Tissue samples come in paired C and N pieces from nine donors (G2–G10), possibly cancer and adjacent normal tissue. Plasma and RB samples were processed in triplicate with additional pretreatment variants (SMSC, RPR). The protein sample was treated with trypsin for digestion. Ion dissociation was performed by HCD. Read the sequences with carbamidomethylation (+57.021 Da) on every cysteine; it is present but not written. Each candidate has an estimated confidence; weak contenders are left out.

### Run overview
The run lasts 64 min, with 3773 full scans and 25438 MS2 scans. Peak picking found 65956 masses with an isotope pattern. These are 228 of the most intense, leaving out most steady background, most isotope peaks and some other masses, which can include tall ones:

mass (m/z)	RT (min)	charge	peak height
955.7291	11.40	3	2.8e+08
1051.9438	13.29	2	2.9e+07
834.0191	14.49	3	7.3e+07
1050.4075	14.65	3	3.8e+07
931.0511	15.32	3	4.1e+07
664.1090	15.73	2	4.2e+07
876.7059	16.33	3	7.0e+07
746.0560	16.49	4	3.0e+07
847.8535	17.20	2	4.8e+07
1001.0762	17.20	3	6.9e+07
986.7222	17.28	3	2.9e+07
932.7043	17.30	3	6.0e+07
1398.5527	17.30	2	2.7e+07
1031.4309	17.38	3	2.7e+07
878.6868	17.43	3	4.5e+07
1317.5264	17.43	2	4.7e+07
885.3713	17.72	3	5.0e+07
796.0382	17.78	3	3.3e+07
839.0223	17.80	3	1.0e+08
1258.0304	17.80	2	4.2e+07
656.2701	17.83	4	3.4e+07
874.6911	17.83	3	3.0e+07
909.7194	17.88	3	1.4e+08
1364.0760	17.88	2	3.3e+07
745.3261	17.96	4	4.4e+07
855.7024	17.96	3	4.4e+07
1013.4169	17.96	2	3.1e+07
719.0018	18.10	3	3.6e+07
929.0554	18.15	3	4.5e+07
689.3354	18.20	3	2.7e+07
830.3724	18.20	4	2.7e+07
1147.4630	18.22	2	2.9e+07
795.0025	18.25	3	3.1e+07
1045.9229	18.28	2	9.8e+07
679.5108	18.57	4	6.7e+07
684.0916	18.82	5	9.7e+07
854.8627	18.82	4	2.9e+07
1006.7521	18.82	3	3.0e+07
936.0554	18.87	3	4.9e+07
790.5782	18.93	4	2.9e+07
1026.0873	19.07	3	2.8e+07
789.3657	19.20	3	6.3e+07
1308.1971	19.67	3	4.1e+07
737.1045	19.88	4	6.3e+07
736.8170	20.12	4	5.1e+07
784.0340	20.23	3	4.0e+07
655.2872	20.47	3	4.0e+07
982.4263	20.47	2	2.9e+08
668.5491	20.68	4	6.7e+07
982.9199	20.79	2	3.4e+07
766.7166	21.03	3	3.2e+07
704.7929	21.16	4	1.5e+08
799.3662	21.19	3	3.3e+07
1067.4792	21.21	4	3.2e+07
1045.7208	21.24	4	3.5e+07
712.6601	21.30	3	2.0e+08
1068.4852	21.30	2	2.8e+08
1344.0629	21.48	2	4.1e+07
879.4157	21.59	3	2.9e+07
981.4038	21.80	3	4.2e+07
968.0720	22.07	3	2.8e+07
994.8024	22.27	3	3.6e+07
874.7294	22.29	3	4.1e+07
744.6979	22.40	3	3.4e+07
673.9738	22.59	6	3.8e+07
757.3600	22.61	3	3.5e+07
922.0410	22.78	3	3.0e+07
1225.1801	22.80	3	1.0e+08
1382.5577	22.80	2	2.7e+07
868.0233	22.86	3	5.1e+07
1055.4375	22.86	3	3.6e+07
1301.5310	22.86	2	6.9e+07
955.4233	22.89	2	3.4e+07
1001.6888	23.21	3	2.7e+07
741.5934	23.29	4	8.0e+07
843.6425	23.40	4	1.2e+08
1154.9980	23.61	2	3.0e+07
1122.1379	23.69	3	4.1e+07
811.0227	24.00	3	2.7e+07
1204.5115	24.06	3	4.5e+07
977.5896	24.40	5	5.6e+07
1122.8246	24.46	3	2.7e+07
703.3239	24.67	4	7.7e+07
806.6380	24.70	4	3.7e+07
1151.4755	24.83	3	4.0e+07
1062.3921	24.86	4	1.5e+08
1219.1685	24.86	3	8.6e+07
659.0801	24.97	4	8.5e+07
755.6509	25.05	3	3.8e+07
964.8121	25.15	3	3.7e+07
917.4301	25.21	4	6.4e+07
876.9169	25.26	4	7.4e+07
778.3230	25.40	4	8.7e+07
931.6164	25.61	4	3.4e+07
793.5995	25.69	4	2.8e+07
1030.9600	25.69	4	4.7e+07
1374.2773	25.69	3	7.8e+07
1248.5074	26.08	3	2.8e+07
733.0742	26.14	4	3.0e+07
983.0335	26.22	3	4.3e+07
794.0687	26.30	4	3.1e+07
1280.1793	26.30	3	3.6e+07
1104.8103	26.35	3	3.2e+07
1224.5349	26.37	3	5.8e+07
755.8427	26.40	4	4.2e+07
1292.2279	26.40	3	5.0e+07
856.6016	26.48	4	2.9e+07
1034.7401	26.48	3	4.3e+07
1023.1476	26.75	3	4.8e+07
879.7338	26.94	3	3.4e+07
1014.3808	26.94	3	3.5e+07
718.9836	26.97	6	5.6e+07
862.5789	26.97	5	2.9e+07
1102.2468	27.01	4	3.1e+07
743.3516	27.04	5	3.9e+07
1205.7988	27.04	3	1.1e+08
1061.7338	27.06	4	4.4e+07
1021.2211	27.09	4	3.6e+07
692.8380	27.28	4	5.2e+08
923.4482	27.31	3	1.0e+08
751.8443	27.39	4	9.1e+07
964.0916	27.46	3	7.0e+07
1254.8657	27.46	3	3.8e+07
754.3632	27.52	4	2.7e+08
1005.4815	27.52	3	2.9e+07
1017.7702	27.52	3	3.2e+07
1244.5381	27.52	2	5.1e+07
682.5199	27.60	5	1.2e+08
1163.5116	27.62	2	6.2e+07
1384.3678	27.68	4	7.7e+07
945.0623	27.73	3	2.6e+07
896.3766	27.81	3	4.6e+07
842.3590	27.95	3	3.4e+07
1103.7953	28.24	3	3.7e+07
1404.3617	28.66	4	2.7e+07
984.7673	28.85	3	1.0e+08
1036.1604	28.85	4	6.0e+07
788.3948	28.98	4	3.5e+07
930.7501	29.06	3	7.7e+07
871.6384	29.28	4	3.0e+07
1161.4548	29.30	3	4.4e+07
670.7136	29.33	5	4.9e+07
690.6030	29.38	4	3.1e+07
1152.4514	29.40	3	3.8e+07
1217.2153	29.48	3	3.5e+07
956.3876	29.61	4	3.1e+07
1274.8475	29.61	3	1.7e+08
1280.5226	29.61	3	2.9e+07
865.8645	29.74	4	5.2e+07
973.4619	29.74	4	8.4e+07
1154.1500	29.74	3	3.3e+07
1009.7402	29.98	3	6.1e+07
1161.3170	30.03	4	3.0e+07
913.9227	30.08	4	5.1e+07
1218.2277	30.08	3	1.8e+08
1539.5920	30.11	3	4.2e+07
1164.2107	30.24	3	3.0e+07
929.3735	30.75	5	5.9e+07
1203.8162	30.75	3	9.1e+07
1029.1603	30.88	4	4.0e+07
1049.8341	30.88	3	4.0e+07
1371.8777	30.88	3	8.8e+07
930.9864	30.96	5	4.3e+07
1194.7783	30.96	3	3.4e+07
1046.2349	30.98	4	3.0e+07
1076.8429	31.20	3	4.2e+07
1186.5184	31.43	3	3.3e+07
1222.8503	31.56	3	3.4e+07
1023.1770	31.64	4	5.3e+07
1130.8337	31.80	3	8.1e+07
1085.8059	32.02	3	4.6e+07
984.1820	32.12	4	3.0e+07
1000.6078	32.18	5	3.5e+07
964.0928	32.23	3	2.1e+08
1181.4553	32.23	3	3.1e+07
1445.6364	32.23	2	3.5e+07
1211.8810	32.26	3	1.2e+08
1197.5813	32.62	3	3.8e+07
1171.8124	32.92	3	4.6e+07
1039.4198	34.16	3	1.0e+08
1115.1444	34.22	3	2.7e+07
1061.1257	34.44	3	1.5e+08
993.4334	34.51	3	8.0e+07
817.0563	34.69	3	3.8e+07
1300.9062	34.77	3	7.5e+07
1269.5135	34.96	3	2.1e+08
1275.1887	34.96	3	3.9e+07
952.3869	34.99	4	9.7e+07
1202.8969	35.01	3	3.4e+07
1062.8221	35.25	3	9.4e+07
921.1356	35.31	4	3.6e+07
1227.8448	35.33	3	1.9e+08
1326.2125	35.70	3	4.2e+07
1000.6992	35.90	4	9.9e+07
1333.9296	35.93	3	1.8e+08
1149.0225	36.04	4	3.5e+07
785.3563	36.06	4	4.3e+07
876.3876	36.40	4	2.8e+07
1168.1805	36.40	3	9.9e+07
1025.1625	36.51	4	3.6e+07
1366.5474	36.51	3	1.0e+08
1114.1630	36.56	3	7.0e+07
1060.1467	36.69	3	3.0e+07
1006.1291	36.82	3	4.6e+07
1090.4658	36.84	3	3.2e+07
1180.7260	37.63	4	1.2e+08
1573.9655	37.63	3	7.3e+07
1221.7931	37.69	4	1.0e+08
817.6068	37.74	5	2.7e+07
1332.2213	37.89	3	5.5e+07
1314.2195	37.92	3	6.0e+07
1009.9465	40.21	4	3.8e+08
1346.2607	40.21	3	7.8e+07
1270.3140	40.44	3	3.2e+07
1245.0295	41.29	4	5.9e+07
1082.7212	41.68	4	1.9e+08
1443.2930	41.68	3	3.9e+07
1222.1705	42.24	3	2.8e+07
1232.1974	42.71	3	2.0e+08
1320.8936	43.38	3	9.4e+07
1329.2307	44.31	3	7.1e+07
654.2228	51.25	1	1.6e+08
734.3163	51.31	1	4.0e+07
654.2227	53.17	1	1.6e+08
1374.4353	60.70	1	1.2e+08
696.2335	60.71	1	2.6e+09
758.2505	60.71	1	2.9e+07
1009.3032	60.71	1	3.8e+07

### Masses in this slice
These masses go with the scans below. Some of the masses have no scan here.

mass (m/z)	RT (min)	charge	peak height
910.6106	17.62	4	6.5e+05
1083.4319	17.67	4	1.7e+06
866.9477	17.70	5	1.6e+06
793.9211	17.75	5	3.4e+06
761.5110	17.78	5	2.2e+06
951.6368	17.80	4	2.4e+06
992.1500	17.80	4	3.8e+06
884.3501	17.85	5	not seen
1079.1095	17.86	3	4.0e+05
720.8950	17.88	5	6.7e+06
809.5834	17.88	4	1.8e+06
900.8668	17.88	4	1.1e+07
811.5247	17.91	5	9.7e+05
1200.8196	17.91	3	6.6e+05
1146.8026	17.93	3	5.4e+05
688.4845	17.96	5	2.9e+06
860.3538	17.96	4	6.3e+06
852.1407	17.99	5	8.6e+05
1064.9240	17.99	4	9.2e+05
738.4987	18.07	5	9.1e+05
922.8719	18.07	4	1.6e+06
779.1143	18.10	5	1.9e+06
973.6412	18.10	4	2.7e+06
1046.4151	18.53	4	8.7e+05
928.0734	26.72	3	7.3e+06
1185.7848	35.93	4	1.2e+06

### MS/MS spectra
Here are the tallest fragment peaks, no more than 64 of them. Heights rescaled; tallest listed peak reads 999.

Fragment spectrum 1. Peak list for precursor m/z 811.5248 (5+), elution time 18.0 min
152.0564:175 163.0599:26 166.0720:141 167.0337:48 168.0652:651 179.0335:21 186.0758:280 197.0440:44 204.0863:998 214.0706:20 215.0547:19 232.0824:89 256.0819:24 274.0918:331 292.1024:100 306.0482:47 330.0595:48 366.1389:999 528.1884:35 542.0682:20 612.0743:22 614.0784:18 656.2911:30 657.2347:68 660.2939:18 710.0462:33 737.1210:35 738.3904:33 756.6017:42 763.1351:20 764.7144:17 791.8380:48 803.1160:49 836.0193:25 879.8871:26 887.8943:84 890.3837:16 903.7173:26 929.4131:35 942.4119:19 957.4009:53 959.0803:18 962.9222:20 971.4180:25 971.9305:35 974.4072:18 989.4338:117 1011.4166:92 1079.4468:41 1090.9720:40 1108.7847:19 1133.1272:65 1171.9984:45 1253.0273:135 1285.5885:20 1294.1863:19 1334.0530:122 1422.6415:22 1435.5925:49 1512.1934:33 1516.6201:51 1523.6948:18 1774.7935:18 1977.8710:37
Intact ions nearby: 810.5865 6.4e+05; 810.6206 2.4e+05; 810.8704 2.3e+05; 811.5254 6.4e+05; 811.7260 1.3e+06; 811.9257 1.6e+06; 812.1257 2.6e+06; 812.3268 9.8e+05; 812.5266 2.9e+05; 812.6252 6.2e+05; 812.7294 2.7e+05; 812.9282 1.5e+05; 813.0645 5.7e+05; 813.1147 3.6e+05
Proposed sequence: N[+2278.8092]HTHGACLVECPSHR (confidence 90%)
Fragment assignments: oxonium HexNAc-2H2O 168.0652, oxonium HexNAc-H2O 186.0758, oxonium HexNAc 204.0863, oxonium NeuAc-H2O 274.0918, oxonium NeuAc 292.1024, oxonium HexHexNAc 366.1389, oxonium Hex2HexNAc 528.1884, y5 656.2911, oxonium HexHexNAcNeuAc 657.2347, b14-H2O++ 791.8380, Y0++ 887.8943, Y1++ 989.4338, Y2++ 1090.9720, Y3++ 1171.9984, Y4++ 1253.0273, y11 1285.5885, Y5++ 1334.0530, y12 1422.6415, y13 1523.6948, Y0 1774.7935, Y1 1977.8710

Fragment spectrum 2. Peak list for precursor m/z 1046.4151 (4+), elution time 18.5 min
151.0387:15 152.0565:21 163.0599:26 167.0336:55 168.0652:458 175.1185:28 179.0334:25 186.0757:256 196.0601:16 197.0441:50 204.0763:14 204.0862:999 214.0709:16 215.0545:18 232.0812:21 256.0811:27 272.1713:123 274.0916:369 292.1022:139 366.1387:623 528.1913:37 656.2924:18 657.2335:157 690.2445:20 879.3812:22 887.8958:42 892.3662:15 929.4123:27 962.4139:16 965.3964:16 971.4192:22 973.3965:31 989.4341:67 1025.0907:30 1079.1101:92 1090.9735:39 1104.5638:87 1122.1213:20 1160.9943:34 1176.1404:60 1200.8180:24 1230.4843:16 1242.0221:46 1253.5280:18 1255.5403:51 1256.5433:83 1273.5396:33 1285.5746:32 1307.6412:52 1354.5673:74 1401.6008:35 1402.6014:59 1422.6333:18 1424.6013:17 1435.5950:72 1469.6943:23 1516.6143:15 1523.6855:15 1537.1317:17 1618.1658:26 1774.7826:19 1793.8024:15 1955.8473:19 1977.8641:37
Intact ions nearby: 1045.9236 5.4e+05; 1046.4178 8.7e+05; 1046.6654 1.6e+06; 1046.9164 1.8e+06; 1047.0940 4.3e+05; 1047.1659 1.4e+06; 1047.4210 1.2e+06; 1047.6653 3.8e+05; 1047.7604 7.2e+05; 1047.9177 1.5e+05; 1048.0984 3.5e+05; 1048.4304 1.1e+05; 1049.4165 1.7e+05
Proposed sequence: N[+2407.8518]HTHGACLVECPSHR (confidence 90%)
Fragment assignments: oxonium HexNAc-2H2O 168.0652, y1 175.1185, oxonium HexNAc-H2O 186.0757, oxonium HexNAc 204.0862, oxonium NeuAc-H2O 274.0916, oxonium NeuAc 292.1022, oxonium HexHexNAc 366.1387, oxonium Hex2HexNAc 528.1913, y5 656.2924, oxonium HexHexNAcNeuAc 657.2335, Y0++ 887.8958, Y1++ 989.4341, Y2++ 1090.9735, y11 1285.5746, y12 1422.6333, y13 1523.6855, Y0 1774.7826, Y1 1977.8641

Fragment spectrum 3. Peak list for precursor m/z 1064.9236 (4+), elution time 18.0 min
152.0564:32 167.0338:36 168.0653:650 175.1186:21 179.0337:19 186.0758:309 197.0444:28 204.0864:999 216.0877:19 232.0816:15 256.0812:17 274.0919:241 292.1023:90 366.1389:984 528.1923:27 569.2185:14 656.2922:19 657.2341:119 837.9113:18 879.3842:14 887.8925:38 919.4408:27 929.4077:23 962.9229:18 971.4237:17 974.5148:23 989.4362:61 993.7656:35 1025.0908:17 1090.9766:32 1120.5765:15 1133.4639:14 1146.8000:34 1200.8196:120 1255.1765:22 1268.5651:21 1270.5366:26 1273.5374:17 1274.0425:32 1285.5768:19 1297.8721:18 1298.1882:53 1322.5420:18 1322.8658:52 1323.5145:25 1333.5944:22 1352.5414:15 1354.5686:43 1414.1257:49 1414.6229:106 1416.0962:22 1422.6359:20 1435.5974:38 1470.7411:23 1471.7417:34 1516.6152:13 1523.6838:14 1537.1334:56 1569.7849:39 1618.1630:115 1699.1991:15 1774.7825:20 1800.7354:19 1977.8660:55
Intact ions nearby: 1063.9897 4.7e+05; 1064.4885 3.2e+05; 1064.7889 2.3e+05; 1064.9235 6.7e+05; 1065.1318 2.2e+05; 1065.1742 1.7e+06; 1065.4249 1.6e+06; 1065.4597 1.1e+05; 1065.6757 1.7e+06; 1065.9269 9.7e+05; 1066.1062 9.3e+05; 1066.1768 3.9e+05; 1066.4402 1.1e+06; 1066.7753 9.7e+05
Proposed sequence: N[+2481.8886]HTHGACLVECPSHR (confidence 90%)
Fragment assignments: oxonium HexNAc-2H2O 168.0653, y1 175.1186, oxonium HexNAc-H2O 186.0758, oxonium HexNAc 204.0864, oxonium NeuAc-H2O 274.0919, oxonium NeuAc 292.1023, oxonium HexHexNAc 366.1389, oxonium Hex2HexNAc 528.1923, y5 656.2922, oxonium HexHexNAcNeuAc 657.2341, Y0++ 887.8925, Y1++ 989.4362, Y2++ 1090.9766, y11 1285.5768, y12 1422.6359, y13 1523.6838, Y0 1774.7825, Y1 1977.8660

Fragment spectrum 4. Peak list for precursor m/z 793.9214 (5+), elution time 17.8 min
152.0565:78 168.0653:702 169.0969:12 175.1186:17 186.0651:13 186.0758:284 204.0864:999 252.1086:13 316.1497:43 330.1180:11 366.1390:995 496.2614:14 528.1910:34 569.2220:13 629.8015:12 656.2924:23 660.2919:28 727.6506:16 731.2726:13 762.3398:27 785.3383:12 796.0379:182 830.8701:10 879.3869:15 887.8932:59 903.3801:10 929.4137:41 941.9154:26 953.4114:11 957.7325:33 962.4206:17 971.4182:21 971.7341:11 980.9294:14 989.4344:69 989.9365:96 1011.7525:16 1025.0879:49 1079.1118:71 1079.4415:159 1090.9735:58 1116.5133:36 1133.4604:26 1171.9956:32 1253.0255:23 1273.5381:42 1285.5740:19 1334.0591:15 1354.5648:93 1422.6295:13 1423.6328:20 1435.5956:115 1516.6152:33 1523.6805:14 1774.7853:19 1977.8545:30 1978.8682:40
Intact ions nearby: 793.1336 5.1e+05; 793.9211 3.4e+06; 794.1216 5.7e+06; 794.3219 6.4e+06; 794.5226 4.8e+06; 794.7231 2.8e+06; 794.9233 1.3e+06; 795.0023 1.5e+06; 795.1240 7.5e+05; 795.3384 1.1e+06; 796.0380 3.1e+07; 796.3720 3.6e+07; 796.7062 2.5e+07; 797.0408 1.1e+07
Proposed sequence: N[+2190.7932]HTHGACLVECPSHR (confidence 90%)
Fragment assignments: oxonium HexNAc-2H2O 168.0653, y1 175.1186, oxonium HexNAc-H2O 186.0758, oxonium HexNAc 204.0864, b2 252.1086, oxonium HexHexNAc 366.1390, y4 496.2614, oxonium Hex2HexNAc 528.1910, y5 656.2924, Y2+++ 727.6506, y13++ 762.3398, y6 785.3383, y14++ 830.8701, Y0++ 887.8932, Y1++ 989.4344, Y1++ isotope 989.9365, Y2++ 1090.9735, Y3++ 1171.9956, Y4++ 1253.0255, y11 1285.5740, Y5++ 1334.0591, y12 1422.6295, y12 isotope 1423.6328, y13 1523.6805, Y0 1774.7853, Y1 1977.8545, Y1 isotope 1978.8682

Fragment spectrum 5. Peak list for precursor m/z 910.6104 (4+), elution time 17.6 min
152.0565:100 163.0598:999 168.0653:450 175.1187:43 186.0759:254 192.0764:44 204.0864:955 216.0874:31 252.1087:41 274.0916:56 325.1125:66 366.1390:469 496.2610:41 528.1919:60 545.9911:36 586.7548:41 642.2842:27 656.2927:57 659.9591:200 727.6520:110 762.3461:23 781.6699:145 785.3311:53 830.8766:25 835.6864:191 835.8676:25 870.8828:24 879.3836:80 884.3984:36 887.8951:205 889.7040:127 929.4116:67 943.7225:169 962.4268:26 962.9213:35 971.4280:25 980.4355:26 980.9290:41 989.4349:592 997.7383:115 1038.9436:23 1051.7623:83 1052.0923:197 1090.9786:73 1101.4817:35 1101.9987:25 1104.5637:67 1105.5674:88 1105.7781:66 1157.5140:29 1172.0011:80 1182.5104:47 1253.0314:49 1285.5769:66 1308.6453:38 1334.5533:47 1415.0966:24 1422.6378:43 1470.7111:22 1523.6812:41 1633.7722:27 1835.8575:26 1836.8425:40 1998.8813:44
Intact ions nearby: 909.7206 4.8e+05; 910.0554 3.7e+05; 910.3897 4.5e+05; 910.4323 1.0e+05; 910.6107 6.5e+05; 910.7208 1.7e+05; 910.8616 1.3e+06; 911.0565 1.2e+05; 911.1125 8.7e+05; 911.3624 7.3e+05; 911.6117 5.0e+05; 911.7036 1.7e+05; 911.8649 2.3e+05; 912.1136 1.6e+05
Proposed sequence: NHTHGACLVECPSHR carrying about 1865 Da of N-glycan of unsettled composition (confidence 90%)
Fragment assignments: oxonium HexNAc-2H2O 168.0653, y1 175.1187, oxonium HexNAc-H2O 186.0759, oxonium HexNAc 204.0864, b2 252.1087, oxonium HexHexNAc 366.1390, y4 496.2610, oxonium Hex2HexNAc 528.1919, Y2++++ 545.9911, y5 656.2927, Y1+++ 659.9591, Y2+++ 727.6520, y13++ 762.3461, Y3+++ 781.6699, y6 785.3311, y14++ 830.8766, Y4+++ 835.6864, y7 884.3984, Y0++ 887.8951, Y5+++ 889.7040, Y1++ 989.4349, Y2++ 1090.9786, b10-H2O 1101.4817, y9 1157.5140, Y3++ 1172.0011, Y4++ 1253.0314, y11 1285.5769, y12 1422.6378, y13 1523.6812

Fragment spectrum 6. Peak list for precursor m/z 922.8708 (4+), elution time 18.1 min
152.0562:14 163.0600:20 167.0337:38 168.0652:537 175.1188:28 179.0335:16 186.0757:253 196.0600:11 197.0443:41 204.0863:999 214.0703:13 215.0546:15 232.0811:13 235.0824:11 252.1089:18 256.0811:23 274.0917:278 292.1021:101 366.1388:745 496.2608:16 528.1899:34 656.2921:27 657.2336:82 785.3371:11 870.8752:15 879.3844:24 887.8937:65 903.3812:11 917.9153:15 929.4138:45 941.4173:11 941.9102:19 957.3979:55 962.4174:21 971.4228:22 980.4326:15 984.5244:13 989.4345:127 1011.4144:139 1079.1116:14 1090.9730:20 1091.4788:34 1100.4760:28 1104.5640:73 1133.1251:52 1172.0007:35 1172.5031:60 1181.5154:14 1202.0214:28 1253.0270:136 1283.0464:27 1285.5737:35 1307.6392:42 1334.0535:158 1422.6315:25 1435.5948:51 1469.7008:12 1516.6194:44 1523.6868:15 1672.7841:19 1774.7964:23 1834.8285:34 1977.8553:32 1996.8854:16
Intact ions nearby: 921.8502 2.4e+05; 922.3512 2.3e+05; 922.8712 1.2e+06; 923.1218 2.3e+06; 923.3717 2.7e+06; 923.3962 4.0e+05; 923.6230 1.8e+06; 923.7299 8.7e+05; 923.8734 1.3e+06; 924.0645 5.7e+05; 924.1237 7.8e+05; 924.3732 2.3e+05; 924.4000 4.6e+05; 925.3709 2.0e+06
Proposed sequence: N[+1913.6770]HTHGACLVECPSHR (confidence 90%)
Fragment assignments: oxonium HexNAc-2H2O 168.0652, y1 175.1188, oxonium HexNAc-H2O 186.0757, oxonium HexNAc 204.0863, b2-NH3 235.0824, b2 252.1089, oxonium NeuAc-H2O 274.0917, oxonium NeuAc 292.1021, oxonium HexHexNAc 366.1388, y4 496.2608, oxonium Hex2HexNAc 528.1899, y5 656.2921, oxonium HexHexNAcNeuAc 657.2336, y6 785.3371, Y0++ 887.8937, Y1++ 989.4345, Y2++ 1090.9730, Y2++ isotope 1091.4788, Y3++ 1172.0007, Y3++ isotope 1172.5031, Y4++ 1253.0270, y11 1285.5737, Y5++ 1334.0535, y12 1422.6315, y13 1523.6868, Y0 1774.7964, Y1 1977.8553

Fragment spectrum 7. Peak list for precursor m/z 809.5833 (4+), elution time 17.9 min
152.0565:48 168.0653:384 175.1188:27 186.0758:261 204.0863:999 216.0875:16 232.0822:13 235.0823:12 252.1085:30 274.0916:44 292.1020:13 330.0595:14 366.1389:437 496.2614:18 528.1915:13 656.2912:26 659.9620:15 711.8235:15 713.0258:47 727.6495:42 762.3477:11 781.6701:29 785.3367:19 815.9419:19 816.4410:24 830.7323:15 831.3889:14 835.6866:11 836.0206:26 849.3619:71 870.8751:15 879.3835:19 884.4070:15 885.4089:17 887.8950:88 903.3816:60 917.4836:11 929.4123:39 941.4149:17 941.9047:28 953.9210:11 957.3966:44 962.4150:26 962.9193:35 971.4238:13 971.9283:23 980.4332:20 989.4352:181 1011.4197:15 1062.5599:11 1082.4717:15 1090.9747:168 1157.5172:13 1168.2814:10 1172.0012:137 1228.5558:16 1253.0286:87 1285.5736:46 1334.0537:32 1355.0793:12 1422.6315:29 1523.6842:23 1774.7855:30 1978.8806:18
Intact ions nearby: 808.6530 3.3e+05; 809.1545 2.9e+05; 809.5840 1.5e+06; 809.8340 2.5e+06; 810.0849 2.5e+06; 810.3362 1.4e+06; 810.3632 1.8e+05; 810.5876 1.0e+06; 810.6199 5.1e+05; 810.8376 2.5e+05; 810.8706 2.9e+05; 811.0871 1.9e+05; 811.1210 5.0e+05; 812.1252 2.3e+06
Proposed sequence: NHTHGACLVECPSHR plus an N-glycan near 1461 Da; its composition is open (confidence 90%)
Fragment assignments: oxonium HexNAc-2H2O 168.0653, y1 175.1188, oxonium HexNAc-H2O 186.0758, oxonium HexNAc 204.0863, b2-NH3 235.0823, b2 252.1085, oxonium HexHexNAc 366.1389, y4 496.2614, oxonium Hex2HexNAc 528.1915, y5 656.2912, Y1+++ 659.9620, y12++ 711.8235, Y2+++ 727.6495, y13++ 762.3477, Y3+++ 781.6701, y6 785.3367, Y4+++ 835.6866, Y4+++ isotope 836.0206, y7 884.4070, Y0++ 887.8950, Y1++ 989.4352, Y2++ 1090.9747, y9 1157.5172, Y3++ 1172.0012, y10 1228.5558, Y4++ 1253.0286, y11 1285.5736, Y5++ 1334.0537, y12 1422.6315, y13 1523.6842, Y0 1774.7855

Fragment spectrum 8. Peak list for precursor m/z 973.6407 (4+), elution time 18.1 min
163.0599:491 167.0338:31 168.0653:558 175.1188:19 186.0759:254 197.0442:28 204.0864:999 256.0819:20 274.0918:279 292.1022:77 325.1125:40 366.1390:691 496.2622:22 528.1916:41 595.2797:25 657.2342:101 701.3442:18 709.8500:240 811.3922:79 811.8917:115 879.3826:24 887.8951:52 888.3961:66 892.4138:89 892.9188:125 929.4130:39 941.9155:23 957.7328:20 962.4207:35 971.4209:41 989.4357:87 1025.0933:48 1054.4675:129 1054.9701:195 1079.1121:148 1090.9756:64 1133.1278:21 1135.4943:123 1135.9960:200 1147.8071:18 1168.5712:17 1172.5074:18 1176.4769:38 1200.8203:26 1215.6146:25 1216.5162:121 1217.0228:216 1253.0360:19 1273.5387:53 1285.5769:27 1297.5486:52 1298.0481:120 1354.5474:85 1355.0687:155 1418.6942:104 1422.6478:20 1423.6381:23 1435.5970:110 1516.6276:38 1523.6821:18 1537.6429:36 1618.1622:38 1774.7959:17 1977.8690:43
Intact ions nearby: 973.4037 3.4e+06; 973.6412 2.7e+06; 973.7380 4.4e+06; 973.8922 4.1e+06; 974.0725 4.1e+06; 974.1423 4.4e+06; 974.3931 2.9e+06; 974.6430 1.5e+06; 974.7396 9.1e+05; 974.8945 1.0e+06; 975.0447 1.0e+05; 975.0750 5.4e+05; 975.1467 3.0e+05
Proposed sequence: N[+2116.7564]HTHGACLVECPSHR (confidence 90%)
Fragment assignments: oxonium HexNAc-2H2O 168.0653, y1 175.1188, oxonium HexNAc-H2O 186.0759, oxonium HexNAc 204.0864, oxonium NeuAc-H2O 274.0918, oxonium NeuAc 292.1022, oxonium HexHexNAc 366.1390, y4 496.2622, oxonium Hex2HexNAc 528.1916, oxonium HexHexNAcNeuAc 657.2342, Y0++ 887.8951, Y0++ isotope 888.3961, Y1++ 989.4357, Y2++ 1090.9756, Y4++ 1253.0360, y11 1285.5769, y12 1422.6478, y13 1523.6821, Y0 1774.7959, Y1 1977.8690

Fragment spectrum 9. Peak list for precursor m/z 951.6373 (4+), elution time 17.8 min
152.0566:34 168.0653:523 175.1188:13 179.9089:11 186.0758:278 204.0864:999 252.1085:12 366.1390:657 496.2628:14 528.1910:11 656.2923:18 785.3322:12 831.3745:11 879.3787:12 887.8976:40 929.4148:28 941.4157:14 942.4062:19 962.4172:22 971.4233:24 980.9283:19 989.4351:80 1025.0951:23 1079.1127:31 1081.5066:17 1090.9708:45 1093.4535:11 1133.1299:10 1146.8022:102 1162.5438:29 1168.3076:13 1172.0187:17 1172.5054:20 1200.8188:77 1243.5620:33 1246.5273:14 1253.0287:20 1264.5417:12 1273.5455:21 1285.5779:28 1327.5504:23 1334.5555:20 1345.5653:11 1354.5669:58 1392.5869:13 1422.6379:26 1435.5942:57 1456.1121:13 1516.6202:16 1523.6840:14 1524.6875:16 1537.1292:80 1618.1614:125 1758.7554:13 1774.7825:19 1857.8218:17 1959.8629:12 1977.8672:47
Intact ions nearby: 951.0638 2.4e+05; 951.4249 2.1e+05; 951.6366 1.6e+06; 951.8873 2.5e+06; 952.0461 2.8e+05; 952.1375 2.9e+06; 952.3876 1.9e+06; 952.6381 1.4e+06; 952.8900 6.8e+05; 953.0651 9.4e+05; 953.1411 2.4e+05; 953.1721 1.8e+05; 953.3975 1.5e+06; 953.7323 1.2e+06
Proposed sequence: N[+2028.7404]HTHGACLVECPSHR (confidence 90%)
Fragment assignments: oxonium HexNAc-2H2O 168.0653, y1 175.1188, oxonium HexNAc-H2O 186.0758, oxonium HexNAc 204.0864, b2 252.1085, oxonium HexHexNAc 366.1390, y4 496.2628, oxonium Hex2HexNAc 528.1910, y5 656.2923, y6 785.3322, Y0++ 887.8976, Y1++ 989.4351, Y2++ 1090.9708, Y4++ 1253.0287, y11 1285.5779, y12 1422.6379, y13 1523.6840, y13 isotope 1524.6875, Y0 1774.7825, Y1 1977.8672

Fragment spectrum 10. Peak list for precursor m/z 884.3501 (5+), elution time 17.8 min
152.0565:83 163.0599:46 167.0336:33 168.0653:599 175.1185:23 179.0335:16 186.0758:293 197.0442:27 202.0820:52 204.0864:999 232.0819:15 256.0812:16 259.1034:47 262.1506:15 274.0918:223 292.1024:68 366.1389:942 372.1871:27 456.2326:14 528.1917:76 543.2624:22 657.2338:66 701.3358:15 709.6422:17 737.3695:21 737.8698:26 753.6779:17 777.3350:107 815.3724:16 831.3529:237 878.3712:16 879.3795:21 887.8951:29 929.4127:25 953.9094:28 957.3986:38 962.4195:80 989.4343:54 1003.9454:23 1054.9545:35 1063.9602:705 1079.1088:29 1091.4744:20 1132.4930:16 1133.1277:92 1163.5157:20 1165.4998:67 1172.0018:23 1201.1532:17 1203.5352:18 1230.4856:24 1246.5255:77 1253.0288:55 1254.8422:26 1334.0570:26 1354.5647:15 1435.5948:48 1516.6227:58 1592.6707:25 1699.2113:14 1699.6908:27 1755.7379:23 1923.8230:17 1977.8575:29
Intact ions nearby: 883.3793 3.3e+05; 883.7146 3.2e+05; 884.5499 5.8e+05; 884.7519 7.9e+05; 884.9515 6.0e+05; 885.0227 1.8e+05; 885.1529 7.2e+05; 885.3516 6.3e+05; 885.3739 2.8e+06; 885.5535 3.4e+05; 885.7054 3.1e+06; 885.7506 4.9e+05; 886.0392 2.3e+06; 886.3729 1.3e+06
Proposed sequence: no reliable match

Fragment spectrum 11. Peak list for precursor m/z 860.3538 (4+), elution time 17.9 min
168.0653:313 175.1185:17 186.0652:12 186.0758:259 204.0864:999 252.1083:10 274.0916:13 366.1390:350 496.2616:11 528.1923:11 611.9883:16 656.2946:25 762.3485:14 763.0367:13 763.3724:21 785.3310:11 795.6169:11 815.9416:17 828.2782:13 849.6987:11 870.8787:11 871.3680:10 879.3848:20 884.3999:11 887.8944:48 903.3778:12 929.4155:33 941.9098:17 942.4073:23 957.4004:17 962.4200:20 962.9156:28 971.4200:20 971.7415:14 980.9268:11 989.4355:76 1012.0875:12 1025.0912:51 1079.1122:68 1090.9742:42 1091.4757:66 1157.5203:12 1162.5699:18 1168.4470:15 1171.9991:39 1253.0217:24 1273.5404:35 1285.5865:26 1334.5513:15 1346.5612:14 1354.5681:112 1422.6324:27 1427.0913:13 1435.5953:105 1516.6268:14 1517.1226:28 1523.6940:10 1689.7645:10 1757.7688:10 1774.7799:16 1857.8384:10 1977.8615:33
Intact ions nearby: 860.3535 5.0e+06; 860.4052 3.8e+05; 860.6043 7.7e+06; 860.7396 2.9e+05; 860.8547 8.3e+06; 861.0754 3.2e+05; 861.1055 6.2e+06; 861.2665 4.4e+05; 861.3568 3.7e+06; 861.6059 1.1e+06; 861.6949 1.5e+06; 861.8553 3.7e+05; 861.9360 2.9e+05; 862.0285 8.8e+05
Proposed sequence: N[+1663.6082]HTHGACLVECPSHR (confidence 90%)
Fragment assignments: oxonium HexNAc-2H2O 168.0653, y1 175.1185, oxonium HexNAc-H2O 186.0758, oxonium HexNAc 204.0864, b2 252.1083, oxonium HexHexNAc 366.1390, y4 496.2616, oxonium Hex2HexNAc 528.1923, y5 656.2946, y13++ 762.3485, y6 785.3310, y7 884.3999, Y0++ 887.8944, Y1++ 989.4355, Y2++ 1090.9742, Y2++ isotope 1091.4757, y9 1157.5203, Y3++ 1171.9991, Y4++ 1253.0217, y11 1285.5865, y12 1422.6324, y13 1523.6940, Y0 1774.7799, Y1 1977.8615

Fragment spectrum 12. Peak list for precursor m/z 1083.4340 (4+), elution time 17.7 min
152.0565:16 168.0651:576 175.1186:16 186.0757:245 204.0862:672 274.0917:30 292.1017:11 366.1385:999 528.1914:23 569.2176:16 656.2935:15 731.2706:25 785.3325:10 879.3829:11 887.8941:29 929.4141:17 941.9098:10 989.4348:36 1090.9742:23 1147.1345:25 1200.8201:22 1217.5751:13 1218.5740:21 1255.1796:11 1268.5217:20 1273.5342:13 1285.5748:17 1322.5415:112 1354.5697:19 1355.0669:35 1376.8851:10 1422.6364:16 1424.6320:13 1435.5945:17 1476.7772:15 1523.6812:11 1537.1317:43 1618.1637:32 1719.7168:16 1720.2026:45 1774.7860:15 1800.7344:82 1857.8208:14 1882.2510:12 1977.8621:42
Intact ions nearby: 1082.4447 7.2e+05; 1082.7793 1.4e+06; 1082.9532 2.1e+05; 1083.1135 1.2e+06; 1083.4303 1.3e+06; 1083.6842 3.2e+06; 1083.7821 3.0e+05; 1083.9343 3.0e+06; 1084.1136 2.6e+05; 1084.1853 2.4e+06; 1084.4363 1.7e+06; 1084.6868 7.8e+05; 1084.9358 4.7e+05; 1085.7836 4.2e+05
Proposed sequence: NHTHGACLVECPSHR plus an N-glycan near 2556 Da; its composition is open (confidence 90%)
Fragment assignments: oxonium HexNAc-2H2O 168.0651, y1 175.1186, oxonium HexNAc-H2O 186.0757, oxonium HexNAc 204.0862, oxonium HexHexNAc 366.1385, oxonium Hex2HexNAc 528.1914, y5 656.2935, y6 785.3325, Y0++ 887.8941, Y1++ 989.4348, Y2++ 1090.9742, y11 1285.5748, y12 1422.6364, y13 1523.6812, Y0 1774.7860, Y1 1977.8621

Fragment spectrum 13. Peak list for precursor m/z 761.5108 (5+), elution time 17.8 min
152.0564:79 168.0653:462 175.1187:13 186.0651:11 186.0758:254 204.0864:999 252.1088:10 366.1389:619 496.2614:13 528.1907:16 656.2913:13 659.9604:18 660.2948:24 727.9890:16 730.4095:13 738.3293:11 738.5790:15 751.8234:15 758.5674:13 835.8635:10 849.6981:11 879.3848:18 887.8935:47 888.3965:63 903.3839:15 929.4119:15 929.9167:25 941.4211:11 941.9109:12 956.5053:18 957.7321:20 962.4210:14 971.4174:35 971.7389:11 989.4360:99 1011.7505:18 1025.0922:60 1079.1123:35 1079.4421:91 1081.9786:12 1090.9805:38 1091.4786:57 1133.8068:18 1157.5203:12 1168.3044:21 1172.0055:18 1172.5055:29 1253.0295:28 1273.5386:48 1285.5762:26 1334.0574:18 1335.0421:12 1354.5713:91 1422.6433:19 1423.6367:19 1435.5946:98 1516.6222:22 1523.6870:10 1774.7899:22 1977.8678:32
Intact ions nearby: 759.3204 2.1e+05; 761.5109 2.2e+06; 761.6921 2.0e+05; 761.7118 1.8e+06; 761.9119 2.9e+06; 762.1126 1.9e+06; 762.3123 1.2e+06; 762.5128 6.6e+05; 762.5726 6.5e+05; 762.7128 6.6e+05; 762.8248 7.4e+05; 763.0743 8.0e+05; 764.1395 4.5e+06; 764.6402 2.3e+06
Proposed sequence: N[+2028.7404]HTHGACLVECPSHR (confidence 90%)
Fragment assignments: oxonium HexNAc-2H2O 168.0653, y1 175.1187, oxonium HexNAc-H2O 186.0758, oxonium HexNAc 204.0864, b2 252.1088, oxonium HexHexNAc 366.1389, y4 496.2614, oxonium Hex2HexNAc 528.1907, y5 656.2913, Y1+++ 659.9604, Y1+++ isotope 660.2948, Y0++ 887.8935, Y0++ isotope 888.3965, Y1++ 989.4360, Y2++ 1090.9805, Y2++ isotope 1091.4786, y9 1157.5203, Y3++ 1172.0055, Y3++ isotope 1172.5055, Y4++ 1253.0295, y11 1285.5762, Y5++ 1334.0574, y12 1422.6433, y12 isotope 1423.6367, y13 1523.6870, Y0 1774.7899, Y1 1977.8678

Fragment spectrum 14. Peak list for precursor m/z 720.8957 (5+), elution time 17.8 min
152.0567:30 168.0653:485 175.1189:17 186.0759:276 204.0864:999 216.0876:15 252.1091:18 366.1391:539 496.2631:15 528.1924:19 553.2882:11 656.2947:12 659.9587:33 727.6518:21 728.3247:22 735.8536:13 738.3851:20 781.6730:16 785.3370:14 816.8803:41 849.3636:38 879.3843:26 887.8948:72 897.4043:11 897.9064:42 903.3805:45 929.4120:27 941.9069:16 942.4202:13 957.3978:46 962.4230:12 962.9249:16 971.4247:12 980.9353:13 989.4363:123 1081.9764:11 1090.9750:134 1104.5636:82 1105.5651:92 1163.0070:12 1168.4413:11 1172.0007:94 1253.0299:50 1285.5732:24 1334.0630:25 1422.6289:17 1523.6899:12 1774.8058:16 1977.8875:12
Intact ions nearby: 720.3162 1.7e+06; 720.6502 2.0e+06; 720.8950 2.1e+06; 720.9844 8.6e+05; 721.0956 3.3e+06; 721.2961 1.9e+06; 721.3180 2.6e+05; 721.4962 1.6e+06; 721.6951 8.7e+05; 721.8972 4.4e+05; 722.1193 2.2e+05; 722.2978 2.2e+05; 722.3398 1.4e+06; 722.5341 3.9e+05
Proposed sequence: N[+1825.6610]HTHGACLVECPSHR (confidence 90%)
Fragment assignments: oxonium HexNAc-2H2O 168.0653, y1 175.1189, oxonium HexNAc-H2O 186.0759, oxonium HexNAc 204.0864, b2 252.1091, oxonium HexHexNAc 366.1391, y4 496.2631, oxonium Hex2HexNAc 528.1924, y5 656.2947, Y1+++ 659.9587, Y2+++ 727.6518, Y3+++ 781.6730, y6 785.3370, Y0++ 887.8948, Y1++ 989.4363, Y2++ 1090.9750, Y3++ 1172.0007, Y4++ 1253.0299, y11 1285.5732, Y5++ 1334.0630, y12 1422.6289, y13 1523.6899

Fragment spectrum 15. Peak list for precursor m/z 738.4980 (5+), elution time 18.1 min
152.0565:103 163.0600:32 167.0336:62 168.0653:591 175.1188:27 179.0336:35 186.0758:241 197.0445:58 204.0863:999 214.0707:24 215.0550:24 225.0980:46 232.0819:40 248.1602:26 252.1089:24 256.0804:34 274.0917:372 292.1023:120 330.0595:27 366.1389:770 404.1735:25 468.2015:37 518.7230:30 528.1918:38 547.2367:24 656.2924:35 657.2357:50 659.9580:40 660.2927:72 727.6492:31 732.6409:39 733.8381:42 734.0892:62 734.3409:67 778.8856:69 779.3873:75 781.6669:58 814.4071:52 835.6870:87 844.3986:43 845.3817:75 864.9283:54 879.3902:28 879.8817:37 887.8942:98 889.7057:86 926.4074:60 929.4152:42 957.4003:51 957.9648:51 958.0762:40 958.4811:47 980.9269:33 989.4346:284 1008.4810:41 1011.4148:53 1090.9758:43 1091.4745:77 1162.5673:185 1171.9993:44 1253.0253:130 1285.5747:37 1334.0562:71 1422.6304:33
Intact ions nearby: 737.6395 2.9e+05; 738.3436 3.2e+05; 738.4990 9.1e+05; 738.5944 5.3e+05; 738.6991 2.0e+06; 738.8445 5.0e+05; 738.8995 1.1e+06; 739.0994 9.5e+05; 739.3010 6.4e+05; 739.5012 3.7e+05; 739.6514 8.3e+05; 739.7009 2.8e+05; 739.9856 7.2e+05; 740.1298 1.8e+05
Proposed sequence: N[+1913.6770]HTHGACLVECPSHR (confidence 90%)
Fragment assignments: oxonium HexNAc-2H2O 168.0653, y1 175.1188, oxonium HexNAc-H2O 186.0758, oxonium HexNAc 204.0863, internal SH 225.0980, b2 252.1089, oxonium NeuAc-H2O 274.0917, oxonium NeuAc 292.1023, oxonium HexHexNAc 366.1389, oxonium Hex2HexNAc 528.1918, b5 547.2367, y5 656.2924, oxonium HexHexNAcNeuAc 657.2357, Y1+++ 659.9580, Y1+++ isotope 660.2927, Y2+++ 727.6492, Y3+++ 781.6669, Y4+++ 835.6870, Y0++ 887.8942, Y5+++ 889.7057, Y1++ 989.4346, Y2++ 1090.9758, Y2++ isotope 1091.4745, Y3++ 1171.9993, Y4++ 1253.0253, y11 1285.5747, Y5++ 1334.0562, y12 1422.6304

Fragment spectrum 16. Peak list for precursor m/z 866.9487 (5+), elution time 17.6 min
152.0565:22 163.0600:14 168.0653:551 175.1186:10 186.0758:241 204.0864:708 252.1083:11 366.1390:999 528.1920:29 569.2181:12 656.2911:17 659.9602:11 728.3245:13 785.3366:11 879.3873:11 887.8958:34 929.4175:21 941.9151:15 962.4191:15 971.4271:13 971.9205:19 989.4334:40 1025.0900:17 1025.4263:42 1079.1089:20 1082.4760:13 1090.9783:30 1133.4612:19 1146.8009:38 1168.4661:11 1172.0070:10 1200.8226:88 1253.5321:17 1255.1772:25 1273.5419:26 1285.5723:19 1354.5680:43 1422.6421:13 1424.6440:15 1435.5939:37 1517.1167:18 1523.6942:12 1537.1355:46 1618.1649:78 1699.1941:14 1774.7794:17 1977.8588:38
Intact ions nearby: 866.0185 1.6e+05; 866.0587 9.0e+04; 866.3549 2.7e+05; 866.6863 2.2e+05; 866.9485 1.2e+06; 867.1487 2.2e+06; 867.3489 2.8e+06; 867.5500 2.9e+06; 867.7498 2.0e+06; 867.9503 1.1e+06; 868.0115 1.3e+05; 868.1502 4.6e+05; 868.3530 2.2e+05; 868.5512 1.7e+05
Proposed sequence: N[+2555.9254]HTHGACLVECPSHR (confidence 90%)
Fragment assignments: oxonium HexNAc-2H2O 168.0653, y1 175.1186, oxonium HexNAc-H2O 186.0758, oxonium HexNAc 204.0864, b2 252.1083, oxonium HexHexNAc 366.1390, oxonium Hex2HexNAc 528.1920, y5 656.2911, Y1+++ 659.9602, y6 785.3366, Y0++ 887.8958, Y1++ 989.4334, Y2++ 1090.9783, Y3++ 1172.0070, y11 1285.5723, y12 1422.6421, y13 1523.6942, Y0 1774.7794, Y1 1977.8588

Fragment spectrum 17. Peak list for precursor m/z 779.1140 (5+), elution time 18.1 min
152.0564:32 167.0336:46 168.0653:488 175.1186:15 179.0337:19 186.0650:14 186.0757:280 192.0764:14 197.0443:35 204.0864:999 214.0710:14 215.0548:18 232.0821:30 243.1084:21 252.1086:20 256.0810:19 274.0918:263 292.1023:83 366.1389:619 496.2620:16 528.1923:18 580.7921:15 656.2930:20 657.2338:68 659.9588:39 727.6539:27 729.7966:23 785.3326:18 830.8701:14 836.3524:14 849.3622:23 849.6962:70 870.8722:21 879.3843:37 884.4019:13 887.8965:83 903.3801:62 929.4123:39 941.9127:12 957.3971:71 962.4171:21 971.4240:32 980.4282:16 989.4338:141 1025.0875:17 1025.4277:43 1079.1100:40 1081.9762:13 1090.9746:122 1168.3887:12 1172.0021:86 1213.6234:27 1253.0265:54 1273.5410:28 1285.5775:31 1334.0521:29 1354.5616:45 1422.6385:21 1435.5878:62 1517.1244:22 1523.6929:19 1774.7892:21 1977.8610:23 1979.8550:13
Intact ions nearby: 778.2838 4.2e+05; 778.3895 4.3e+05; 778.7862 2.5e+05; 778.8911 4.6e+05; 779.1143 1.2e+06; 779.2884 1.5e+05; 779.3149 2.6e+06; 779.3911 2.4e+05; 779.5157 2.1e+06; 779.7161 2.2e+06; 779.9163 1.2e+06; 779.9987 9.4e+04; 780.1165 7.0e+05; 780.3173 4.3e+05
Proposed sequence: N[+2116.7564]HTHGACLVECPSHR (confidence 90%)
Fragment assignments: oxonium HexNAc-2H2O 168.0653, y1 175.1186, oxonium HexNAc-H2O 186.0757, oxonium HexNAc 204.0864, b2 252.1086, oxonium NeuAc-H2O 274.0918, oxonium NeuAc 292.1023, oxonium HexHexNAc 366.1389, y4 496.2620, oxonium Hex2HexNAc 528.1923, y5 656.2930, oxonium HexHexNAcNeuAc 657.2338, Y1+++ 659.9588, Y2+++ 727.6539, y6 785.3326, y14++ 830.8701, y7 884.4019, Y0++ 887.8965, Y1++ 989.4338, Y2++ 1090.9746, Y3++ 1172.0021, Y4++ 1253.0265, y11 1285.5775, Y5++ 1334.0521, y12 1422.6385, y13 1523.6929, Y0 1774.7892, Y1 1977.8610

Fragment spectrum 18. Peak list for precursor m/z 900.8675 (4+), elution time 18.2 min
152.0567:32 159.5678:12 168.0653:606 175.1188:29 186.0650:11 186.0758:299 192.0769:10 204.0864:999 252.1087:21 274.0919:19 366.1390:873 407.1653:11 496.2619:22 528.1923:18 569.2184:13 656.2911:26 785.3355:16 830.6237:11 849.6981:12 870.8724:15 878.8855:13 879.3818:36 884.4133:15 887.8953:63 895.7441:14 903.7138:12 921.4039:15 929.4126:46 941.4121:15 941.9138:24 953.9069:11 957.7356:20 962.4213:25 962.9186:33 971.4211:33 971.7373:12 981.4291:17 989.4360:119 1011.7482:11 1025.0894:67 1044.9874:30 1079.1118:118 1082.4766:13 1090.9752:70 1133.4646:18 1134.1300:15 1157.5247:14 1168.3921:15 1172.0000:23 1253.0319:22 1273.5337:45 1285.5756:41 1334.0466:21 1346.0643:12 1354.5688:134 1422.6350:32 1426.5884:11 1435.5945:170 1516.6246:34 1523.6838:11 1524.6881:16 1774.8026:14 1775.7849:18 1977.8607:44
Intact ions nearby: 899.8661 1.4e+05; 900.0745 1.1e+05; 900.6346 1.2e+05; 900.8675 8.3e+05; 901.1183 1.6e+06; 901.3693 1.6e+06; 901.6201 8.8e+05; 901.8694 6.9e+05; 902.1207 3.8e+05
Proposed sequence: N[+1825.6610]HTHGACLVECPSHR (confidence 90%)
Fragment assignments: oxonium HexNAc-2H2O 168.0653, y1 175.1188, oxonium HexNAc-H2O 186.0758, oxonium HexNAc 204.0864, b2 252.1087, oxonium HexHexNAc 366.1390, y4 496.2619, oxonium Hex2HexNAc 528.1923, y5 656.2911, y6 785.3355, Y0++ 887.8953, Y1++ 989.4360, Y2++ 1090.9752, y9 1157.5247, Y3++ 1172.0000, Y4++ 1253.0319, y11 1285.5756, Y5++ 1334.0466, y12 1422.6350, y13 1523.6838, y13 isotope 1524.6881, Y1 1977.8607

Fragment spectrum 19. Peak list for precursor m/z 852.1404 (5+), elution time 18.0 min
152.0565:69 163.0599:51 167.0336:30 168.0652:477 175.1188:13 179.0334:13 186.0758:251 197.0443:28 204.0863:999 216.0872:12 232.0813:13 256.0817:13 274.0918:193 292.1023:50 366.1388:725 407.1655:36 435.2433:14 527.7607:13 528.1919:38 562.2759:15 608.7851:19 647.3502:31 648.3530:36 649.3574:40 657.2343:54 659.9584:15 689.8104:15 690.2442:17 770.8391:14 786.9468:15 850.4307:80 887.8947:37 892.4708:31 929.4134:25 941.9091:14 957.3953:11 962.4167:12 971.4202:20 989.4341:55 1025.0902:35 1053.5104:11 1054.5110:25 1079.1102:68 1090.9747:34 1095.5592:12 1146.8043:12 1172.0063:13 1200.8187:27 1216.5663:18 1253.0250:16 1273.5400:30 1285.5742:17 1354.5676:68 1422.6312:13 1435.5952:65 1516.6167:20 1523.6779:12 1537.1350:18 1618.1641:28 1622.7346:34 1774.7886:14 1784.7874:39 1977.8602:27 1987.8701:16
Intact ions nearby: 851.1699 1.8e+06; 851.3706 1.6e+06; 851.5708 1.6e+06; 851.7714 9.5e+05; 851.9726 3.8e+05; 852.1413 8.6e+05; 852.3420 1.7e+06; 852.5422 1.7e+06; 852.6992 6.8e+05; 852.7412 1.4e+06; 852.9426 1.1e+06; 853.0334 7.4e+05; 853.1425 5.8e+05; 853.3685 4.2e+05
Proposed sequence: N[+2481.8886]HTHGACLVECPSHR (confidence 90%)
Fragment assignments: oxonium HexNAc-2H2O 168.0652, y1 175.1188, oxonium HexNAc-H2O 186.0758, oxonium HexNAc 204.0863, oxonium NeuAc-H2O 274.0918, oxonium NeuAc 292.1023, oxonium HexHexNAc 366.1388, oxonium Hex2HexNAc 528.1919, oxonium HexHexNAcNeuAc 657.2343, Y1+++ 659.9584, Y0++ 887.8947, Y1++ 989.4341, Y2++ 1090.9747, Y3++ 1172.0063, Y4++ 1253.0250, y11 1285.5742, y12 1422.6312, y13 1523.6779, Y0 1774.7886, Y1 1977.8602

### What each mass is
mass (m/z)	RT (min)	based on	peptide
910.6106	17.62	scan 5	NHTHGACLVECPSHR carrying about 1865 Da of N-glycan of unsettled composition
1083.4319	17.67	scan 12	NHTHGACLVECPSHR plus an N-glycan near 2556 Da; its composition is open
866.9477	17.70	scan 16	N[+2555.9254]HTHGACLVECPSHR
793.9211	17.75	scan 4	N[+2190.7932]HTHGACLVECPSHR
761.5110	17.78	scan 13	N[+2028.7404]HTHGACLVECPSHR
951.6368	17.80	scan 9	N[+2028.7404]HTHGACLVECPSHR
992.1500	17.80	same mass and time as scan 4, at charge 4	N[+2190.7932]HTHGACLVECPSHR
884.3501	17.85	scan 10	unknown
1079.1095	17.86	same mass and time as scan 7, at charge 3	NHTHGACLVECPSHR with an N-glycan of about 1461 Da, composition not settled
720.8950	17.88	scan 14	N[+1825.6610]HTHGACLVECPSHR
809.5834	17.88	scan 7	NHTHGACLVECPSHR, glycosylated (about 1461 Da of glycan, composition uncertain)
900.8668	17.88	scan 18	N[+1825.6610]HTHGACLVECPSHR
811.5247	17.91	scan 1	N[+2278.8092]HTHGACLVECPSHR
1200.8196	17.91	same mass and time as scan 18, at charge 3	N[+1825.6610]HTHGACLVECPSHR
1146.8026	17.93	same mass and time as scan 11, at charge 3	N[+1663.6082]HTHGACLVECPSHR
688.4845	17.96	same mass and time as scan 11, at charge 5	N[+1663.6082]HTHGACLVECPSHR
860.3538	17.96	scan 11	N[+1663.6082]HTHGACLVECPSHR
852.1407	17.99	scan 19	N[+2481.8886]HTHGACLVECPSHR
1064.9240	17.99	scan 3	N[+2481.8886]HTHGACLVECPSHR
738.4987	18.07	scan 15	N[+1913.6770]HTHGACLVECPSHR
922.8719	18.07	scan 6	N[+1913.6770]HTHGACLVECPSHR
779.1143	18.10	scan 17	N[+2116.7564]HTHGACLVECPSHR
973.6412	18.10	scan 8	N[+2116.7564]HTHGACLVECPSHR
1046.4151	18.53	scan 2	N[+2407.8518]HTHGACLVECPSHR
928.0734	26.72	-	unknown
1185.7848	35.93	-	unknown